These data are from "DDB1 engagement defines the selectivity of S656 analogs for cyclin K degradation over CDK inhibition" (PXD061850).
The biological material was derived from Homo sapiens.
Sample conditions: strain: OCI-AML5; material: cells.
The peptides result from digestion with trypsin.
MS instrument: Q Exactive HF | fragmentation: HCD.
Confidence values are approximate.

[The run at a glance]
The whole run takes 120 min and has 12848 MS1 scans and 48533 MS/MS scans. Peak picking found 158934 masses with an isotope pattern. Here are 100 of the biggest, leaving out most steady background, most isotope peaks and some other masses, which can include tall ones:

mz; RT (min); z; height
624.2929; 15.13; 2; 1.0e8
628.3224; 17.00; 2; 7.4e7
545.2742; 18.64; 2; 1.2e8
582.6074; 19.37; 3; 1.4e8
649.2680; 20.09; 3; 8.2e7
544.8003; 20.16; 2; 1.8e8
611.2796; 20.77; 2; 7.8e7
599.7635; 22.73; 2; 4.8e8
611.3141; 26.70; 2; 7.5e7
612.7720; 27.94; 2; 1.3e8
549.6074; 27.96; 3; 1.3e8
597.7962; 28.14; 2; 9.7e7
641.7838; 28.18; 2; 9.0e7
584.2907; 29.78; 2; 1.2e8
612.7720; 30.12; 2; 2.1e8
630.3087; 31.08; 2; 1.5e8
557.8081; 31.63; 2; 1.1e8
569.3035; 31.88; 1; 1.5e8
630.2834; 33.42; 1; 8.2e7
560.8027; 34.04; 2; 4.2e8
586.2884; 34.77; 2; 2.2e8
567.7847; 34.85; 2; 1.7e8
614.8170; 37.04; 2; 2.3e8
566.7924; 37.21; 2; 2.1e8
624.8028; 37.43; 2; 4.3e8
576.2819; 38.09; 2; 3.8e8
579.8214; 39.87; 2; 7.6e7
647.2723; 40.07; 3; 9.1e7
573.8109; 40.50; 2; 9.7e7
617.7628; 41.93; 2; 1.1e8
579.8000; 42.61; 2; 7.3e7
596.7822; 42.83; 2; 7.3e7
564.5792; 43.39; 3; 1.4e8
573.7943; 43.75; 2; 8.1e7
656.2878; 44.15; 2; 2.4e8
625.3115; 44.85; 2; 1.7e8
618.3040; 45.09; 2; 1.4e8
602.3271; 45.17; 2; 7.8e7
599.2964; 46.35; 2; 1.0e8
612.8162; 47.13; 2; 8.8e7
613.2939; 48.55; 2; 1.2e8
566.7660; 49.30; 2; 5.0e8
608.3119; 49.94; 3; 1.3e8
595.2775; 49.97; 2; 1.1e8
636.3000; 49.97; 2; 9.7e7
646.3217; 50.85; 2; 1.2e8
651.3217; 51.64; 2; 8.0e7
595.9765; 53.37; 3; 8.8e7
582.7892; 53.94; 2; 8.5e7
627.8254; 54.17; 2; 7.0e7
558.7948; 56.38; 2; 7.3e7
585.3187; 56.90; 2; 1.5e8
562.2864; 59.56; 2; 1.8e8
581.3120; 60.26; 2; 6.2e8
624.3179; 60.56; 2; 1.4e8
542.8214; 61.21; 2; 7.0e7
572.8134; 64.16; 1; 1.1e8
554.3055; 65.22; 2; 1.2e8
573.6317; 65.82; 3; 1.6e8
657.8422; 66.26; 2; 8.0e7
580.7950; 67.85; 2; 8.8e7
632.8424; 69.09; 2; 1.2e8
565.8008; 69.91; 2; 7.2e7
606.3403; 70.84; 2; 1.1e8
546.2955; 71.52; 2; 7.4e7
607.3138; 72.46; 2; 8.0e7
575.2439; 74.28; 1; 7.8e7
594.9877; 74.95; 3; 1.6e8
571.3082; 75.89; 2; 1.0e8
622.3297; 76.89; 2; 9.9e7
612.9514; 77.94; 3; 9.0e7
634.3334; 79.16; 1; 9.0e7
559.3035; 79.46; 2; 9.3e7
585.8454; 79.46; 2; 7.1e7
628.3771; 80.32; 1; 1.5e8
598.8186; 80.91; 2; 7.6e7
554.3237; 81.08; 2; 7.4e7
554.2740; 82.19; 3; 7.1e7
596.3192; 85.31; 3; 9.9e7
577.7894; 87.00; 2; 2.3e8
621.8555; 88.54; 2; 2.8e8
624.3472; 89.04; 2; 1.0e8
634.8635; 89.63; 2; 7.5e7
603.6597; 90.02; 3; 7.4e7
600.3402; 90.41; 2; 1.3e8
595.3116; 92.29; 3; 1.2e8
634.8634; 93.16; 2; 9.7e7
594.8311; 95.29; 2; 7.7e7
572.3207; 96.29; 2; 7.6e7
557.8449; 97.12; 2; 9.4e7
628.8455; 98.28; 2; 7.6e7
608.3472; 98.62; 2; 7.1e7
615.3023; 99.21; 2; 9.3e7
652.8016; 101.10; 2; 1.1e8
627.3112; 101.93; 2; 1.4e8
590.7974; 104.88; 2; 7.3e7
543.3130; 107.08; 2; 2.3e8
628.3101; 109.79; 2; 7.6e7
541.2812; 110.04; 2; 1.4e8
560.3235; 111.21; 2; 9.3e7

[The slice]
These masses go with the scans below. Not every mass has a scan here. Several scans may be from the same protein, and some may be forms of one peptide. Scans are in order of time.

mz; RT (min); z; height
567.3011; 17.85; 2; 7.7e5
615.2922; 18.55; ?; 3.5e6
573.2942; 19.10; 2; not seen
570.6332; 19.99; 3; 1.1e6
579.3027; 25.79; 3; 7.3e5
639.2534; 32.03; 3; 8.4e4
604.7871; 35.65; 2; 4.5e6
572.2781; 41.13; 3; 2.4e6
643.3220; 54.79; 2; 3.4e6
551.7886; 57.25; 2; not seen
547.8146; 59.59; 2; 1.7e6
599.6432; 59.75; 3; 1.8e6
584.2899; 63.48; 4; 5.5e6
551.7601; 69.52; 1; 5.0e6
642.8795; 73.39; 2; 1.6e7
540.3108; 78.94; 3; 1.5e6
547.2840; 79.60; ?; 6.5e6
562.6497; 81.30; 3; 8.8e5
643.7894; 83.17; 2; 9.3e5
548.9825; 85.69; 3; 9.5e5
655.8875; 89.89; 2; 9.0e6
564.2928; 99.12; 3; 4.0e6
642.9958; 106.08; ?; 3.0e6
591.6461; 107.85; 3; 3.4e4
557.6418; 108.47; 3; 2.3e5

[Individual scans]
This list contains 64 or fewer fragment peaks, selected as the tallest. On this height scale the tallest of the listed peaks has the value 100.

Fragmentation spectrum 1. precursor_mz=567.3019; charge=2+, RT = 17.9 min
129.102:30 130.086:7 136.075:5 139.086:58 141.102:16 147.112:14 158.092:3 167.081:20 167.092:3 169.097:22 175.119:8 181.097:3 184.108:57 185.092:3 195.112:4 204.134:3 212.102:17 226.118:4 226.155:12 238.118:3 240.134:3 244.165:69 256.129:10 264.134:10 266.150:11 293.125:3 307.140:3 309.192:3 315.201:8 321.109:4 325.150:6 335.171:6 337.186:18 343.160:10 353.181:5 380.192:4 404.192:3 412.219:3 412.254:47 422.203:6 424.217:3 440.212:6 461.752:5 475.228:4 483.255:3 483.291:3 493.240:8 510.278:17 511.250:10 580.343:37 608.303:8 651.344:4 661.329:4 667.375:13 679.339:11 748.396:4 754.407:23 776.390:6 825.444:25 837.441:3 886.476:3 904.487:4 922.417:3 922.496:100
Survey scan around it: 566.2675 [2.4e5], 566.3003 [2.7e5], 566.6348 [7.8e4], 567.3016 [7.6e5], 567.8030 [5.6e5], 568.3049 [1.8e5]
Matched peaks: y(1)-H2O (129.102); y(1)-NH3 (130.086); internal PA-CO (141.102); y(1) (147.112); internal SP-H2O (167.081); internal PA (169.097); a(2) (184.108); internal SP (185.092); internal PP (195.112); b(2) (212.102); y(2)-H2O (226.155); internal PAS-H2O (238.118); internal APA (240.134); y(2) (244.165); internal PAS (256.129); internal PPA (266.150); y(3) (315.201); internal PAPA (337.186); internal PASS (343.160); internal PPAS (353.181); b(4) (380.192); y(4) (412.254); internal PPASS (440.212); y(10)++ (461.752); y(5) (483.291); y(11)++ (510.278); internal PASSPA (511.250); y(6) (580.343); y(7) (667.375); y(8) (754.407); y(9) (825.444); y(10)-H2O (904.487); y(10) (922.496)
Match: [Carbamidomethyl]-GPPASSPAPAPK, 0.85

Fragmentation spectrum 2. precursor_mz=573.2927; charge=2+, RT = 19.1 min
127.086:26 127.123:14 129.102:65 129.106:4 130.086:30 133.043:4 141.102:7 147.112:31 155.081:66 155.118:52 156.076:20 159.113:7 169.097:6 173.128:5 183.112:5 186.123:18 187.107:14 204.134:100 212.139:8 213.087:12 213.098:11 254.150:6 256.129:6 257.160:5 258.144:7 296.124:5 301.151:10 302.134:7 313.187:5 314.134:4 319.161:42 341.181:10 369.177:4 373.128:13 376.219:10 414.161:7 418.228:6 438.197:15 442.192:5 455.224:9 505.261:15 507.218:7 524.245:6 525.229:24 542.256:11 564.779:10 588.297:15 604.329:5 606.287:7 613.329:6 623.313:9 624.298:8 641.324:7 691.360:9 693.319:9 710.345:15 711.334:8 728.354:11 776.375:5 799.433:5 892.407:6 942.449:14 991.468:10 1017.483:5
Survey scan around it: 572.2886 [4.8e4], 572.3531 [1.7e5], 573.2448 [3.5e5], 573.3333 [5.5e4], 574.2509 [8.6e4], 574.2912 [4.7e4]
Matched peaks: a(1) (127.123); y(1)-H2O (129.102); y(1)-NH3 (130.086); y(1) (147.112); b(1) (155.118); y(2)-H2O (186.123); y(2)-NH3 (187.107); y(2) (204.134); b(2) (212.139); y(3)-H2O (301.151); y(3)-NH3 (302.134); a(3) (313.187); y(3) (319.161); b(3) (341.181); y(4) (418.228); b(4)-NH3 (438.197); b(4) (455.224); y(5) (505.261); b(5)-H2O (524.245); b(5)-NH3 (525.229); b(5) (542.256); prec-NH3++ (564.779); y(6) (604.329); a(6) (613.329); b(6)-H2O (623.313); b(6)-NH3 (624.298); b(6) (641.324); y(7) (691.360); b(7)-H2O (710.345); b(7)-NH3 (711.334); b(7) (728.354); b(9) (942.449); y(10) (991.468)
Match: [Delta:H(2)C(2)]-KGENSVSVDGK, 0.90

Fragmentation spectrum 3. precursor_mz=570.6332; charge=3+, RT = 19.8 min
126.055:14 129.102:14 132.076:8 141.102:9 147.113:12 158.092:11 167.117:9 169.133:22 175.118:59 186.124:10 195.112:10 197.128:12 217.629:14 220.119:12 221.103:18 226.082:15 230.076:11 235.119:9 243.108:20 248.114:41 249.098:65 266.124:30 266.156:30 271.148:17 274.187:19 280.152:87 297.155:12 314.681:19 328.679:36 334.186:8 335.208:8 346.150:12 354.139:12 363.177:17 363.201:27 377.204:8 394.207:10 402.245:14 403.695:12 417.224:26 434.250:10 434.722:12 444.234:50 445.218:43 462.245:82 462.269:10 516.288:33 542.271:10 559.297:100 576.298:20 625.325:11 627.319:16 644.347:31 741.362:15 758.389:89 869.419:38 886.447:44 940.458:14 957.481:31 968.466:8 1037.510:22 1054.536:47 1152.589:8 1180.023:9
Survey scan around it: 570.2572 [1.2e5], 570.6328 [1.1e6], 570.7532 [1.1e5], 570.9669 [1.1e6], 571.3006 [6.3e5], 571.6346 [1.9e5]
Matched peaks: y(1)-NH3 (158.092); internal PP-CO (167.117); internal PV-CO (169.133); y(1) (175.118); internal PP (195.112); internal PV (197.128); internal HP (235.119); internal QN (243.108); b(2)-H2O (248.114); b(2)-NH3 (249.098); b(2) (266.124); b(5)-H2O++ (271.148); y(2) (274.187); b(5)++ (280.152); internal PAQ (297.155); b(6)++ (328.679); internal HPV (334.186); b(3)-NH3 (346.150); b(3) (363.177); internal PPPA (363.201); b(7)++ (377.204); internal PPAQ (394.207); y(3) (402.245); a(4) (434.250); b(4)-H2O (444.234); b(4)-NH3 (445.218); b(4) (462.245); y(4) (516.288); b(5)-NH3 (542.271); b(5) (559.297); y(10)++ (576.298); y(5)-NH3 (627.319); y(5) (644.347); y(6)-NH3 (741.362); y(6) (758.389); y(7)-NH3 (869.419); y(7) (886.447); y(8)-NH3 (940.458); y(8) (957.481); y(9)-NH3 (1037.510); y(9) (1054.536)
Match: QHPVPPPAQNQNQVR, 0.99

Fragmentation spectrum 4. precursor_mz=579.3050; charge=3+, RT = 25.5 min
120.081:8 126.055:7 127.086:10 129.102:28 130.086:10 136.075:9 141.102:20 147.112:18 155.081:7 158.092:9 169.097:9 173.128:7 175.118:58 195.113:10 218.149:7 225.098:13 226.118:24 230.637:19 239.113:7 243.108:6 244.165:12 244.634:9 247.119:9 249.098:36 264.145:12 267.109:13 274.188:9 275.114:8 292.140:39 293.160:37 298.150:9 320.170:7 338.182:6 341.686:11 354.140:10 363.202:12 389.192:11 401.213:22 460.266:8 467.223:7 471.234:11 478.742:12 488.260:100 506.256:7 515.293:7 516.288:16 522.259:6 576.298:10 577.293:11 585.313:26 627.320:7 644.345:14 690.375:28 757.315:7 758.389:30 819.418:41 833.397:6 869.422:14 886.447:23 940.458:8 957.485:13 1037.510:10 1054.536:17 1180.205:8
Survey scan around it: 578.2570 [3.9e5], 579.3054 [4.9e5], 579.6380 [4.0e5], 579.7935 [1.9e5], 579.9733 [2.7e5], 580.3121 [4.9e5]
Against scan 3, this peptide measures about 26.02 Da heavier. The peaks in common include that scan's y(2), y(4), y(5), y(6), y(7), y(8), y(9) and y(10)++. Moved by the same mass, divided by the ion's charge: that scan's b(2) to 292.140, b(3) to 389.192, b(4) to 488.260, b(5) to 585.313, b(5)++ to 293.160.
Matched peaks: a(1) (127.086); internal PA-CO (141.102); b(1) (155.081); y(1)-NH3 (158.092); internal PA (169.097); y(1) (175.118); internal PP (195.113); internal QN (243.108); b(4)++ (244.634); a(2) (264.145); y(2) (274.188); b(2)-NH3 (275.114); b(2) (292.140); b(5)++ (293.160); b(6)++ (341.686); internal PPPA (363.202); b(3) (389.192); a(4) (460.266); b(4)-NH3 (471.234); b(4) (488.260); y(4) (516.288); y(10)++ (576.298); b(5) (585.313); y(5)-NH3 (627.320); y(5) (644.345); y(6) (758.389); y(7)-NH3 (869.422); y(7) (886.447); y(8)-NH3 (940.458); y(8) (957.485); y(9)-NH3 (1037.510); y(9) (1054.536)
Match: [Delta:H(2)C(2)]-QHPVPPPAQNQNQVR, 0.90

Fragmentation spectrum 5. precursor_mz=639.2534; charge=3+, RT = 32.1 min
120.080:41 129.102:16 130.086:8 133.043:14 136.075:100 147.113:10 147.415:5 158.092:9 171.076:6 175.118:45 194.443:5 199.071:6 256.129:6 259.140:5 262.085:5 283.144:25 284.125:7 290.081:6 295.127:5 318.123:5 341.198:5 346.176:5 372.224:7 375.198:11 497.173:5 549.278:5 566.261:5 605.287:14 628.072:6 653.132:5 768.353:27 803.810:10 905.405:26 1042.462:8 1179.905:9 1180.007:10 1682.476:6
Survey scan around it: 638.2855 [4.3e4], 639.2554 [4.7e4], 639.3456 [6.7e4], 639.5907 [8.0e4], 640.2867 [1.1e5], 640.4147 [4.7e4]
Matched peaks: imm(F) (120.080); imm(C(cam)) (133.043); imm(Y) (136.075); y(1)-NH3 (158.092); y(1) (175.118); internal C[Carbamidomethyl]E-CO (262.085); a(2) (283.144); internal C[Carbamidomethyl]E (290.081); y(3) (375.198); b(7)-H2O++ (497.173); y(5) (605.287); y(6) (768.353); y(7) (905.405); y(8) (1042.462)
Match: YFC[Carbamidomethyl]ENC[Carbamidomethyl]HHYTEAER, 0.90

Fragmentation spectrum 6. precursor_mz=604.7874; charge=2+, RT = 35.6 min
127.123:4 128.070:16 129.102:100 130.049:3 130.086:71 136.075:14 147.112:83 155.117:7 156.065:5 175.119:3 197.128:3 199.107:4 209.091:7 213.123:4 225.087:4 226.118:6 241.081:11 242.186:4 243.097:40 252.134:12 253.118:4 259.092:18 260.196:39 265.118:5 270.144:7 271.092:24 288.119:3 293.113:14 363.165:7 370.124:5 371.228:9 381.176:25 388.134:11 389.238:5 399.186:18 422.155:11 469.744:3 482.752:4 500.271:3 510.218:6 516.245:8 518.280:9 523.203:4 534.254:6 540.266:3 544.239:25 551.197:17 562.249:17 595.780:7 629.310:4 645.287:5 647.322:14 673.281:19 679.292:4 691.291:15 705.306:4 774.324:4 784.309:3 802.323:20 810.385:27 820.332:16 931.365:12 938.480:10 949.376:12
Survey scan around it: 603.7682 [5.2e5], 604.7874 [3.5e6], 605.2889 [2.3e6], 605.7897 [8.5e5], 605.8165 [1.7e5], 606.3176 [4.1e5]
Matched peaks: a(1) (128.070); y(1)-H2O (129.102); y(1)-NH3 (130.086); imm(Y) (136.075); y(1) (147.112); b(1) (156.065); internal EE-H2O (241.081); y(2)-H2O (242.186); a(2) (243.097); internal EE (259.092); y(2) (260.196); internal YE-CO (265.118); b(2) (271.092); internal YE (293.113); internal EEE-H2O (370.124); y(3)-H2O (371.228); b(3)-H2O (381.176); internal EEE (388.134); y(3) (389.238); b(3) (399.186); internal YEE (422.155); y(7)++ (469.744); y(4)-H2O (500.271); y(4) (518.280); a(4) (534.254); b(4)-H2O (544.239); internal YEEE (551.197); b(4) (562.249); prec-H2O++ (595.780); y(5)-H2O (629.310); y(5) (647.322); b(5)-H2O (673.281); b(5) (691.291); b(6)-H2O (802.323); y(6) (810.385); b(6) (820.332); b(7)-H2O (931.365); y(7) (938.480); b(7) (949.376)
Match: [Delta:H(2)C(2)]-EDKYEEEIK, 0.90

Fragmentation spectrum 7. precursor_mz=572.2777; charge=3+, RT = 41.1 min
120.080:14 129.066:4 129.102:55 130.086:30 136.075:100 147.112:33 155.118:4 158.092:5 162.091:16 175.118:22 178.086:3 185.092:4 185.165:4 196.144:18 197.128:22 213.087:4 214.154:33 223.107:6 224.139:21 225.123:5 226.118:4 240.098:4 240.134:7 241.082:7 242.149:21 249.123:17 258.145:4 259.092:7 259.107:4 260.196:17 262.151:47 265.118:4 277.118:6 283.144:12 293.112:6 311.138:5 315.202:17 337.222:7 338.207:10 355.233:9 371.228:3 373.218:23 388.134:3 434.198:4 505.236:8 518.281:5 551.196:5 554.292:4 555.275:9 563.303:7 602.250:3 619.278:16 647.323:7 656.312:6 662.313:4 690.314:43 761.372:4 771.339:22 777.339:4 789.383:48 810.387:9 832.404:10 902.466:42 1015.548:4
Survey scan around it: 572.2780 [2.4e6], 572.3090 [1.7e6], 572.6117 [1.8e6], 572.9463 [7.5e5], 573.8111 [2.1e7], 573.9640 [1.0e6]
Compared with scan 6, this peptide measures about 506.25 Da heavier. Recurring here: that scan's y(1), y(2), y(4), y(5) and y(6). Shifted by that mass: scan 6's b(1) to 662.313 (b(5) here), b(2) to 777.339 (b(6) here).
Matched peaks: y(1)-H2O (129.102); y(1)-NH3 (130.086); imm(Y) (136.075); y(1) (147.112); a(1) (162.091); a(2) (249.123); b(2)-H2O (259.107); y(2) (260.196); b(2) (277.118); y(3)-H2O (371.228); internal EEE (388.134); y(4) (518.281); internal YEEE (551.196); y(5) (647.323); b(5) (662.313); b(6) (777.339); y(6) (810.387)
Match: [Delta:H(2)C(2)]-YSQKEDKYEEEIK, 0.85

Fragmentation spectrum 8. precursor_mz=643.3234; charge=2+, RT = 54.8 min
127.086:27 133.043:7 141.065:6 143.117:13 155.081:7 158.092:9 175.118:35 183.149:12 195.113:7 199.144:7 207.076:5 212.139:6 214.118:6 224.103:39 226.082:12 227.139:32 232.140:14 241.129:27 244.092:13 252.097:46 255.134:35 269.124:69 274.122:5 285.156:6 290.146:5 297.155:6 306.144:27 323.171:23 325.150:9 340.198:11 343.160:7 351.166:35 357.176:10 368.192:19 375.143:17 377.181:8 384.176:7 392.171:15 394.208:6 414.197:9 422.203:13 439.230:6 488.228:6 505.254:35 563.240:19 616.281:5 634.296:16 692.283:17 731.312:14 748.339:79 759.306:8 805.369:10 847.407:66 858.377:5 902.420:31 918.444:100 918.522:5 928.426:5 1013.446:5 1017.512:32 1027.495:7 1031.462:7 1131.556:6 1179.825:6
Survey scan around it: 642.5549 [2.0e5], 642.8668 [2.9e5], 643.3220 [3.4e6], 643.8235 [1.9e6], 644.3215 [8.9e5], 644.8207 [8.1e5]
Matched peaks: a(1) (127.086); imm(C(cam)) (133.043); b(1) (155.081); y(1)-NH3 (158.092); y(1) (175.118); internal NV (214.118); internal NE-H2O (226.082); y(2) (232.140); a(2) (241.129); internal NE (244.092); b(2)-NH3 (252.097); b(2) (269.124); internal LC[Carbamidomethyl] (274.122); internal NVA (285.156); internal VNE-H2O (325.150); a(3) (340.198); internal VNE (343.160); b(3)-NH3 (351.166); internal NEL (357.176); b(3) (368.192); y(3)-NH3 (375.143); y(3) (392.171); internal AVNE (414.197); b(4)-NH3 (422.203); b(4) (439.230); y(4)-NH3 (488.228); y(4) (505.254); y(5)-H2O (616.281); y(5) (634.296); y(6)-NH3 (731.312); y(6) (748.339); y(7) (847.407); y(8) (918.444); y(9) (1017.512); y(10) (1131.556)
Match: [Delta:H(2)C(2)]-QNVAVNELC[Carbamidomethyl]GR, 0.90

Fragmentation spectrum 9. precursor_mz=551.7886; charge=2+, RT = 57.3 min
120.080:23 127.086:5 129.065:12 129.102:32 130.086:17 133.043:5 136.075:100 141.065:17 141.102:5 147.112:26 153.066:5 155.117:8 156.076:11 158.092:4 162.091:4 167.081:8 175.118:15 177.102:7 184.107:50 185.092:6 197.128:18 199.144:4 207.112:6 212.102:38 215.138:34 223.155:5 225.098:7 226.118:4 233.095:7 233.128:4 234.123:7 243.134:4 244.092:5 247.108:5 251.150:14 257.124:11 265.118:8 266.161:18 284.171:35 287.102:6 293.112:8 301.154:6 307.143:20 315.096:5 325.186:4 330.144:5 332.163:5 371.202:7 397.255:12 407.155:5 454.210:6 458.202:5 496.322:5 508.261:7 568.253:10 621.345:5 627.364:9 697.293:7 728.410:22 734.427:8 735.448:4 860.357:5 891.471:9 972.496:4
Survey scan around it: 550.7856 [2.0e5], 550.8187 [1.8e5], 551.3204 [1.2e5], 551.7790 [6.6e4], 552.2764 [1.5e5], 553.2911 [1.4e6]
Matched peaks: y(1)-H2O (129.102); y(1)-NH3 (130.086); imm(Y) (136.075); b(1) (141.065); y(1) (147.112); a(2) (184.107); b(2) (212.102); internal LH-CO (223.155); internal TM (233.095); internal YT-H2O (247.108); internal LH (251.150); internal YT (265.118); y(2)-H2O (266.161); y(2) (284.171); internal TMV (332.163); y(3) (397.255); b(4)-H2O (458.202); y(4) (496.322); y(5) (627.364); y(6) (728.410); y(7) (891.471)
Match: [Delta:H(2)C(2)]-NAYTMVLHK, 0.85

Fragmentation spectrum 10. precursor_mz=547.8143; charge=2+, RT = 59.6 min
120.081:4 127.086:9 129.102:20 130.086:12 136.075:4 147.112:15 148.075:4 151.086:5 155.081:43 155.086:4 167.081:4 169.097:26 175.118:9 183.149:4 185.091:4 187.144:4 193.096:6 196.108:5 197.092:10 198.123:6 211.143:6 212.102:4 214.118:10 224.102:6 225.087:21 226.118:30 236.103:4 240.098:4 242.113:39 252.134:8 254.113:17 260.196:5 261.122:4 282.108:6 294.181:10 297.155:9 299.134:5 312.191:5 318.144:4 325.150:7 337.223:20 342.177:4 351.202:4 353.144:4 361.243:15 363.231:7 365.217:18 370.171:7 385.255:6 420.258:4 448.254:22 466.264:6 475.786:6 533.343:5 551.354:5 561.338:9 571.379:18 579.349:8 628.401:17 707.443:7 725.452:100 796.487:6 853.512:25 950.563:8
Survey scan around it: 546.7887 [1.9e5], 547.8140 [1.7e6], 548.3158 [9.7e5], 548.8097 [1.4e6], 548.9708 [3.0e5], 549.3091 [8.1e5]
Matched peaks: internal PG-CO (127.086); y(1)-H2O (129.102); y(1)-NH3 (130.086); y(1) (147.112); internal PG (155.081); internal AP (169.097); internal PL-CO (183.149); internal PL (211.143); a(2) (214.118); b(2)-H2O (224.102); internal PGA (226.118); b(2) (242.113); internal PGP (252.134); y(2) (260.196); internal PLT-H2O (294.181); b(3) (299.134); internal PLT (312.191); a(4) (342.177); y(3) (361.243); y(7)++ (363.231); internal PGPL (365.217); b(4) (370.171); internal PGPLT (466.264); y(10)++ (475.786); y(5) (571.379); internal PGPLTL (579.349); y(6) (628.401); y(7)-H2O (707.443); y(7) (725.452); y(8) (796.487); y(9) (853.512); y(10) (950.563)
Match: [Carbamidomethyl]-SPGAPGPLTLK, 0.80

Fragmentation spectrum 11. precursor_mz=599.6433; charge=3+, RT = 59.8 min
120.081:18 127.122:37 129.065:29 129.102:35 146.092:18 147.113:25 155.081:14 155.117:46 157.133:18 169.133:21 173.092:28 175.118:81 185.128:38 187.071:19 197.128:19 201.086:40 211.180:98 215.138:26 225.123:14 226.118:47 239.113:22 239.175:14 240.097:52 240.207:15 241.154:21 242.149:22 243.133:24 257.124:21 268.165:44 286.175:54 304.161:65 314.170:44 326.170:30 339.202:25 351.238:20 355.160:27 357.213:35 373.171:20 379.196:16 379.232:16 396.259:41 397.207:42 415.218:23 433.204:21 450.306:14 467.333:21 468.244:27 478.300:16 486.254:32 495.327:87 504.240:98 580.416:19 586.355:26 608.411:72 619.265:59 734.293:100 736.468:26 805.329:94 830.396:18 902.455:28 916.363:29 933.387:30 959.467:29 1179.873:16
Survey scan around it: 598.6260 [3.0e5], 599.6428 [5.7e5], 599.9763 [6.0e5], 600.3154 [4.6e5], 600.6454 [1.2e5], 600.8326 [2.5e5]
Matched peaks: a(1) (127.122); b(1) (155.117); internal AE-CO (173.092); y(1) (175.118); internal AD (187.071); internal AE (201.086); a(2) (240.207); internal IQ (242.149); internal QQ (257.124); y(2) (304.161); b(3)-NH3 (379.232); b(3) (396.259); y(3) (433.204); a(4) (467.333); b(4)-NH3 (478.300); b(4) (495.327); y(4) (504.240); a(5) (580.416); b(5) (608.411); y(5) (619.265); y(6) (734.293); b(6) (736.468); y(7) (805.329); y(8)-NH3 (916.363); y(8) (933.387)
Match: [Delta:H(2)C(2)]-KIQVLQQQADDAEER, 0.90

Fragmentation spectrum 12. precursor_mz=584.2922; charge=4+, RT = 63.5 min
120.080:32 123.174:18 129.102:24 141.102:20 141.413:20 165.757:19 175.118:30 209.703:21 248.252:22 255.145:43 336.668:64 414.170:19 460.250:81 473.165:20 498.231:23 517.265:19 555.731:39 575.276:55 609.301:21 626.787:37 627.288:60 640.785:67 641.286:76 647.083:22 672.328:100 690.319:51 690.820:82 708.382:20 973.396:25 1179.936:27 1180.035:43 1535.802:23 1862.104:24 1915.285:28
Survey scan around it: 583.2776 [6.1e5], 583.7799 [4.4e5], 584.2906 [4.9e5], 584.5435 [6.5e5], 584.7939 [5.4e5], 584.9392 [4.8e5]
Matched peaks: y(1) (175.118); y(2)-NH3 (255.145); y(6)++ (336.668); b(8)-NH3++ (414.170); y(4) (460.250); b(10)++ (555.731); y(5) (575.276); b(12)++ (640.785); b(12)++ 13C (641.286); y(6) (672.328); b(13)++ (690.319); b(13)++ 13C (690.820); b(9) (973.396)
Match: [Delta:H(2)C(2)]-SGYHQSASEHGLVVIAPDTSPR, 0.35

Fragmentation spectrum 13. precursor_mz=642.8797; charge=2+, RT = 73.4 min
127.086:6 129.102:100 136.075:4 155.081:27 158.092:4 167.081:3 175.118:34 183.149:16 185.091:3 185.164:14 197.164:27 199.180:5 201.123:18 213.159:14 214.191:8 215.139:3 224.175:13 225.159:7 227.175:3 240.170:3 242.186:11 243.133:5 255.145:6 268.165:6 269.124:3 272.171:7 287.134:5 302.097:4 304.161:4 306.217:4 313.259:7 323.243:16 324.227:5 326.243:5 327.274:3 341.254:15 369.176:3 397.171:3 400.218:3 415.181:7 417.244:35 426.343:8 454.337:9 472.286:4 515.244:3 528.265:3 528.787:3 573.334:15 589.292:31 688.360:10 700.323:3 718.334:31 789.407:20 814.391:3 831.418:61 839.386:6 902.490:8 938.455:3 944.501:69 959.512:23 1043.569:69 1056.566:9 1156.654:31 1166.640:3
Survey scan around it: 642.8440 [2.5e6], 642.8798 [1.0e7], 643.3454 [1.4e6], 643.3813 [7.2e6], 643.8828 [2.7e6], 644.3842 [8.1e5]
Matched peaks: y(1)-NH3 (158.092); y(1) (175.118); internal LV-CO (185.164); internal II-CO (199.180); internal LV (213.159); a(2) (214.191); internal IE-CO (215.139); b(2)-H2O (224.175); b(2)-NH3 (225.159); internal II (227.175); b(2) (242.186); internal IE (243.133); y(2)-NH3 (287.134); internal EGD (302.097); y(2) (304.161); a(3) (313.259); b(3)-H2O (323.243); b(3)-NH3 (324.227); internal LVI (326.243); b(3) (341.254); y(3)-NH3 (400.218); internal IEGD (415.181); y(3) (417.244); a(4) (426.343); b(4) (454.337); y(4)-NH3 (515.244); y(5) (589.292); y(6)-H2O (700.323); y(6) (718.334); y(7)-NH3 (814.391); y(7) (831.418); y(8) (944.501); y(9) (1043.569); y(10) (1156.654)
Match: KLVIIEGDLER, 0.99
Further peaks fit a co-eluting peptide: DIPGLTDTTVPR [z=2] - y(2) (272.171); y(4) (472.286); y(5) (573.334); y(6) (688.360); y(7) (789.407); y(8) (902.490); y(9) (959.512); y(10) (1056.566)

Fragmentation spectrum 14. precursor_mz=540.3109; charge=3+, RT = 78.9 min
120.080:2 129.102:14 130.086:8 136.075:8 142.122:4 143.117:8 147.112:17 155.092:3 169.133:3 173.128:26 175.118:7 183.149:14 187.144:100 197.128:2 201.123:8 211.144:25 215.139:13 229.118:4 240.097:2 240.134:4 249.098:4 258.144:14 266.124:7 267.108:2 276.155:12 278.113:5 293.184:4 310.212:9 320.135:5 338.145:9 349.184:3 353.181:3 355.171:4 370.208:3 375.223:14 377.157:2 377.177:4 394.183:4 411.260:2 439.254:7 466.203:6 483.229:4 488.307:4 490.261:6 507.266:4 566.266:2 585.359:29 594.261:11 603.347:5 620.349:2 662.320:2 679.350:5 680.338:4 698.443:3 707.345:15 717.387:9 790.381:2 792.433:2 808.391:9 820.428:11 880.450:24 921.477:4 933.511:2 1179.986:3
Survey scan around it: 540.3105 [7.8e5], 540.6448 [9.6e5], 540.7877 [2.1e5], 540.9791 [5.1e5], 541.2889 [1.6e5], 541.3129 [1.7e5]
Matched peaks: y(1)-H2O (129.102); y(1)-NH3 (130.086); y(1) (147.112); internal IP-CO (183.149); a(2) (187.144); b(2)-H2O (197.128); internal VE-CO (201.123); internal IP (211.144); b(2) (215.139); internal VE (229.118); internal EH-H2O (249.098); y(2)-H2O (258.144); internal HQ (266.124); internal EH (267.108); y(2) (276.155); y(5)++ (293.184); internal PLV (310.212); internal AEH-H2O (320.135); internal AEH (338.145); internal QQL (370.208); y(3) (375.223); internal HQQ (394.183); internal PLVE (439.254); internal AEHQ (466.203); y(4) (488.307); internal HQQL (507.266); y(5) (585.359); b(6)-H2O (662.320); b(6) (680.338); y(6) (698.443); b(7)-H2O (790.381); b(7) (808.391); b(8) (921.477)
Match: TLAEHQQLIPLVEK, 0.99

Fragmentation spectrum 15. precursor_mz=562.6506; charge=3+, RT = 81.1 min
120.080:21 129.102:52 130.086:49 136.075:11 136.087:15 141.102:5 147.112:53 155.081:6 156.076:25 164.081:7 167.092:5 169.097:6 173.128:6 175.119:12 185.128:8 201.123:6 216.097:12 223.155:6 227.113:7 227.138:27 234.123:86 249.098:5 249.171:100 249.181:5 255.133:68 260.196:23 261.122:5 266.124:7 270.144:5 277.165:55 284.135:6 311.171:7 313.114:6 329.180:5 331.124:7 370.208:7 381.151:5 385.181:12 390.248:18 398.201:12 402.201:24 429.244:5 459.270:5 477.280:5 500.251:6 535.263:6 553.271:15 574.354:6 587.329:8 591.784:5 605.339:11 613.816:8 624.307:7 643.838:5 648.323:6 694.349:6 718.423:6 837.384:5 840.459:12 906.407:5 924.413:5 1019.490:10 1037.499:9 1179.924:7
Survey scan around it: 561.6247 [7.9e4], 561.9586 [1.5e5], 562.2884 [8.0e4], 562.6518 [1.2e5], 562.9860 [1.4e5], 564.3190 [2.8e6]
Matched peaks: y(1)-H2O (129.102); y(1)-NH3 (130.086); y(1) (147.112); a(2) (249.171); y(2) (260.196); b(2) (277.165); internal ISQ-H2O (311.171); internal ENS-H2O (313.114); internal ISQ (329.180); internal ENS (331.124); internal QLQ (370.208); internal HEN (381.151); b(3) (390.248); b(4)-H2O (459.270); b(4) (477.280); y(5) (574.354); b(5)-H2O (587.329); b(5) (605.339); b(10)++ (613.816); b(11)-H2O++ (648.323); b(6) (718.423); y(7) (840.459)
Match: [Delta:H(2)C(2)]-LHISQLQHENSILK, 0.90

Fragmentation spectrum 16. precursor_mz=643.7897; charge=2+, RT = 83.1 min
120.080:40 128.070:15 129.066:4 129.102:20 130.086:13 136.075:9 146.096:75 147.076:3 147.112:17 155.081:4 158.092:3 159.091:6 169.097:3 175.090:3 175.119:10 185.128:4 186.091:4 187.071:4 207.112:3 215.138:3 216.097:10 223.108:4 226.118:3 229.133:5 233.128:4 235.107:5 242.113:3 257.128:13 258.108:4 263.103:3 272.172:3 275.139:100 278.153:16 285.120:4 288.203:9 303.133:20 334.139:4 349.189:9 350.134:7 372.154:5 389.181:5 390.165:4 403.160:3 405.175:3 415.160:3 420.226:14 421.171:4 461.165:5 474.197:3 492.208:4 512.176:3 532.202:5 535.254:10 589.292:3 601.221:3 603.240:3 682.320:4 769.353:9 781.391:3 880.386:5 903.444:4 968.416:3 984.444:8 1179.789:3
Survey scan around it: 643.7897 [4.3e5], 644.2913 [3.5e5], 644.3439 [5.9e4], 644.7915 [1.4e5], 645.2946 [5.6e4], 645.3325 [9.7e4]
Matched peaks: imm(F) (120.080); a(1) (128.070); y(1)-H2O (129.102); y(1)-NH3 (130.086); y(1) (147.112); internal DA (187.071); internal FS-CO (207.112); internal SQ (216.097); internal FS (235.107); internal DAA (258.108); internal FD (263.103); a(2) (275.139); y(2) (278.153); b(2)-H2O (285.120); b(2) (303.133); internal FDA (334.139); y(3) (349.189); internal SFD (350.134); b(3)-H2O (372.154); b(3) (390.165); internal FDAA (405.175); y(4) (420.226); internal SFDA (421.171); y(5) (535.254); y(6) (682.320); y(7) (769.353); y(8)-NH3 (880.386); y(9) (984.444)
Match: [Delta:H(2)C(2)]-EFSQSFDAAMK, 0.85

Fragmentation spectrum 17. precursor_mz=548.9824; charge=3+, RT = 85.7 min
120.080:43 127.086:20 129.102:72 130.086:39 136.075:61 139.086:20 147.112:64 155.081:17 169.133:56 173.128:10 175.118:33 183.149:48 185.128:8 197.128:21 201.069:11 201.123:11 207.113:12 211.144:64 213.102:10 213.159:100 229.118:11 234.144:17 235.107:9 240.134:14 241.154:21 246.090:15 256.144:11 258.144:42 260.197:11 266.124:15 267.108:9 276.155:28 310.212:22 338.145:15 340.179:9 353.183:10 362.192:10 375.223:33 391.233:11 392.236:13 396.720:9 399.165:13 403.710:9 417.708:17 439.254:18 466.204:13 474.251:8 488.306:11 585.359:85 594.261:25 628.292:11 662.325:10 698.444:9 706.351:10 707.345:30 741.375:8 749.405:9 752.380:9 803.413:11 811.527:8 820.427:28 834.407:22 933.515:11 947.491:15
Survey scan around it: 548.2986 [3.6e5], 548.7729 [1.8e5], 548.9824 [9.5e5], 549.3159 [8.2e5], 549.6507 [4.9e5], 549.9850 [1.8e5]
Against scan 14, the neutral mass is about 26.01 Da heavier. Recurring here: scan 14's y(1), y(2), y(3), y(4), y(5) and y(6). Shifted by that mass: scan 14's b(2) to 241.154, b(6) to 706.351, b(7) to 834.407, b(8) to 947.491.
Matched peaks: y(1)-H2O (129.102); y(1)-NH3 (130.086); y(1) (147.112); a(2) (213.159); b(2) (241.154); y(2)-H2O (258.144); y(2) (276.155); internal PLV (310.212); internal AEH (338.145); y(3) (375.223); b(7)++ (417.708); internal PLVE (439.254); internal AEHQ (466.204); b(8)++ (474.251); y(4) (488.306); y(5) (585.359); y(6) (698.444); b(6) (706.351); y(7) (811.527); b(7) (834.407); b(8) (947.491)
Match: [Delta:H(2)C(2)]-TLAEHQQLIPLVEK, 0.85

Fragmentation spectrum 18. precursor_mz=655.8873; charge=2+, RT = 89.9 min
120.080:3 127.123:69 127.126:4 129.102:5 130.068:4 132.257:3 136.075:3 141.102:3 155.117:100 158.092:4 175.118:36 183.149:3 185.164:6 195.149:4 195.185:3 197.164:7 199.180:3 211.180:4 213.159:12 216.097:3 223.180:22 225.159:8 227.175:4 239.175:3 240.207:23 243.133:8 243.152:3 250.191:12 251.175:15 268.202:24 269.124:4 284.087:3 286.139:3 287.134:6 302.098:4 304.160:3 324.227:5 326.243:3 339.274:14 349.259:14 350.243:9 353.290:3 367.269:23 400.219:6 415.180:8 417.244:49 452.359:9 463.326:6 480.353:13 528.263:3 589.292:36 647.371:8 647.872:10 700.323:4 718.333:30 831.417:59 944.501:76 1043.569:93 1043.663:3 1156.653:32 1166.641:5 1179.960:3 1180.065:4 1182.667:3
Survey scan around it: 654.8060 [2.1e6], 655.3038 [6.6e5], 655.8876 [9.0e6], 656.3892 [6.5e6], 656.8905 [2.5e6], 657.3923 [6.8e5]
Compared with scan 13, the neutral mass is about 26.02 Da heavier. The peaks in common include scan 13's y(2), y(3), y(5), y(6), y(7), y(8), y(9) and y(10). Moved by the same mass: scan 13's b(2) to 268.202, b(3) to 367.269, b(4) to 480.353.
Matched peaks: a(1) (127.123); b(1) (155.117); y(1)-NH3 (158.092); y(1) (175.118); internal LV-CO (185.164); internal II-CO (199.180); internal LV (213.159); internal II (227.175); a(2) (240.207); internal IE (243.133); b(2)-H2O (250.191); b(2)-NH3 (251.175); b(2) (268.202); internal EGD-H2O (284.087); internal GDL (286.139); y(2)-NH3 (287.134); internal EGD (302.098); y(2) (304.160); internal LVI (326.243); a(3) (339.274); b(3)-H2O (349.259); b(3)-NH3 (350.243); b(3) (367.269); y(3)-NH3 (400.219); internal IEGD (415.180); y(3) (417.244); a(4) (452.359); b(4)-NH3 (463.326); b(4) (480.353); y(5) (589.292); prec-NH3++ (647.371); prec-NH3++ 13C (647.872); y(6)-H2O (700.323); y(6) (718.333); y(7) (831.417); y(8) (944.501); y(9) (1043.569); y(10) (1156.653)
Match: [Delta:H(2)C(2)]-KLVIIEGDLER, 0.90

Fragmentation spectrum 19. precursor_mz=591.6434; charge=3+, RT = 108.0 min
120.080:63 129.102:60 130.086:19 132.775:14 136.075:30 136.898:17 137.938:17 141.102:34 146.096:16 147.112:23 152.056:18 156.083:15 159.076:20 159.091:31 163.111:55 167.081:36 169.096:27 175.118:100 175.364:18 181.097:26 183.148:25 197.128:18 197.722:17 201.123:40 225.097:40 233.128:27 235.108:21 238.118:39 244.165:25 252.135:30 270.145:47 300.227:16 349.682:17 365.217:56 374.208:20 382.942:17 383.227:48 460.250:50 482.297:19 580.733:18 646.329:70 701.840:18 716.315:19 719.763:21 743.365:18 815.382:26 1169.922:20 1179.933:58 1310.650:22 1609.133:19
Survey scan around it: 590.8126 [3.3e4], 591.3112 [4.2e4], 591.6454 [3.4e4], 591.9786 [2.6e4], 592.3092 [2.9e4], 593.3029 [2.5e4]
Matched peaks: a(2) (141.102); imm(W) (159.091); b(2) (169.096); y(1) (175.118); b(3)-H2O (252.135); b(3) (270.145); b(4)-H2O (365.217); b(4) (383.227); y(4) (460.250); b(5) (482.297); y(5) (646.329)
Match: [Delta:H(2)C(2)]-AATIVATSEGSLWGLDR, 0.40

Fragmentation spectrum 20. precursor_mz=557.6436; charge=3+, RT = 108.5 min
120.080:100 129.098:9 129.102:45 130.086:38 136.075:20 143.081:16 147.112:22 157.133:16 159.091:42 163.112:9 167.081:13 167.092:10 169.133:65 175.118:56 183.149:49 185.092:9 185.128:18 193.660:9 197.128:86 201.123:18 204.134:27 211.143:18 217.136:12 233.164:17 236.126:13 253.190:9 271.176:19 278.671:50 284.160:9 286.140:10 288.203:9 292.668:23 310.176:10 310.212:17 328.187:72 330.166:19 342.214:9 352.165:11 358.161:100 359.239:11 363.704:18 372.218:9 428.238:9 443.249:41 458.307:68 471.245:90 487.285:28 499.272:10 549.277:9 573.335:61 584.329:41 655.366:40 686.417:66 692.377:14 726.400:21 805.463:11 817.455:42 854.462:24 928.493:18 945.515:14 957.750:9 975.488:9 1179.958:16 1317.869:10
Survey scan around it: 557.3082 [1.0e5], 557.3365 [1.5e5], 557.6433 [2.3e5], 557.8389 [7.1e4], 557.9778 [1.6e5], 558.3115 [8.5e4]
Matched peaks: internal AA (143.081); internal IA-CO (157.133); y(1) (175.118); internal IA (185.128); b(4)++ (236.126); y(2)-NH3 (271.176); internal DVA (286.140); y(2) (288.203); b(5)++ (292.668); b(6)++ (328.187); a(3) (330.166); y(3)-NH3 (342.214); b(3) (358.161); y(3) (359.239); b(7)++ (363.704); a(4) (443.249); y(4) (458.307); b(4) (471.245); y(5) (573.335); b(5) (584.329); b(6) (655.366); y(6) (686.417); b(7) (726.400); y(7) (817.455); b(8) (854.462); y(8)-NH3 (928.493); y(8) (945.515)
Match: [Delta:H(2)C(2)]-HGHLIAAQMLDVAIR, 0.85

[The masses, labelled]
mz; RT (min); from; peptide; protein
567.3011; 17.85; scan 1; [Carbamidomethyl]-GPPASSPAPAPK; ZYX
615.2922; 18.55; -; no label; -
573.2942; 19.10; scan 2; [Delta:H(2)C(2)]-KGENSVSVDGK; AP3D1
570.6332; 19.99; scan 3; QHPVPPPAQNQNQVR; ZYX
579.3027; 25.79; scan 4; [Delta:H(2)C(2)]-QHPVPPPAQNQNQVR; ZYX
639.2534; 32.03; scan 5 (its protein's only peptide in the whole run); YFC[Carbamidomethyl]ENC[Carbamidomethyl]HHYTEAER; USP1 (rests on one peptide)
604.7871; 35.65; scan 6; [Delta:H(2)C(2)]-EDKYEEEIK; TPM3 (or a close relative)
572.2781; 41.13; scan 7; [Delta:H(2)C(2)]-YSQKEDKYEEEIK; TPM3 (or a close relative)
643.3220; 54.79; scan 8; [Delta:H(2)C(2)]-QNVAVNELC[Carbamidomethyl]GR; ZYX
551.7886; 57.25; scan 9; [Delta:H(2)C(2)]-NAYTMVLHK; CUL3
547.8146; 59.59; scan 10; [Carbamidomethyl]-SPGAPGPLTLK (uncertain); ZYX, if the peptide is right
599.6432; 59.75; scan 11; [Delta:H(2)C(2)]-KIQVLQQQADDAEER; TPM3 (or a close relative)
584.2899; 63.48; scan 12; [Delta:H(2)C(2)]-SGYHQSASEHGLVVIAPDTSPR (only a guess); ESD, if the peptide is right
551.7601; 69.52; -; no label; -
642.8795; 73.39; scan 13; KLVIIEGDLER; TPM3 (or a close relative)
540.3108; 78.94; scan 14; TLAEHQQLIPLVEK; UCHL5
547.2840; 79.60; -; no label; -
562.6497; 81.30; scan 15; [Delta:H(2)C(2)]-LHISQLQHENSILK; DCTN1
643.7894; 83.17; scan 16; [Delta:H(2)C(2)]-EFSQSFDAAMK; UCHL5
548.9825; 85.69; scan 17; [Delta:H(2)C(2)]-TLAEHQQLIPLVEK; UCHL5
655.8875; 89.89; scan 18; [Delta:H(2)C(2)]-KLVIIEGDLER; TPM3 (or a close relative)
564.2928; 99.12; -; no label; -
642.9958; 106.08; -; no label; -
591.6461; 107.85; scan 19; [Delta:H(2)C(2)]-AATIVATSEGSLWGLDR (only a guess); PRKAR2A, if the peptide is right
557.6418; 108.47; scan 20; [Delta:H(2)C(2)]-HGHLIAAQMLDVAIR; AP3D1

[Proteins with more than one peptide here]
- Scans 1, 3, 4 and 8: 3 peptides of Zyxin (ZYX, Q15942). These scans cover residues 254-265, 329-343 and 376-386 of its 572 residues. Scan 10 may belong here too.
- Scans 2 and 20: 2 peptides of AP-3 complex subunit delta-1 (AP3D1, O14617). These scans cover residues 433-447 and 1122-1132 of its 1153 residues.
- Scans 6, 7, 11, 13 and 18: 4 peptides of Isoform 2 of Tropomyosin alpha-3 chain (TPM3, P06753-2). These scans cover residues 13-27, 132-142 and 178-190 of its 248 residues. Each could also come from a close relative.
- Scans 14, 16 and 17: 2 peptides of Ubiquitin carboxyl-terminal hydrolase isozyme L5 (UCHL5, Q9Y5K5). These scans cover residues 116-126 and 302-315 of its 329 residues.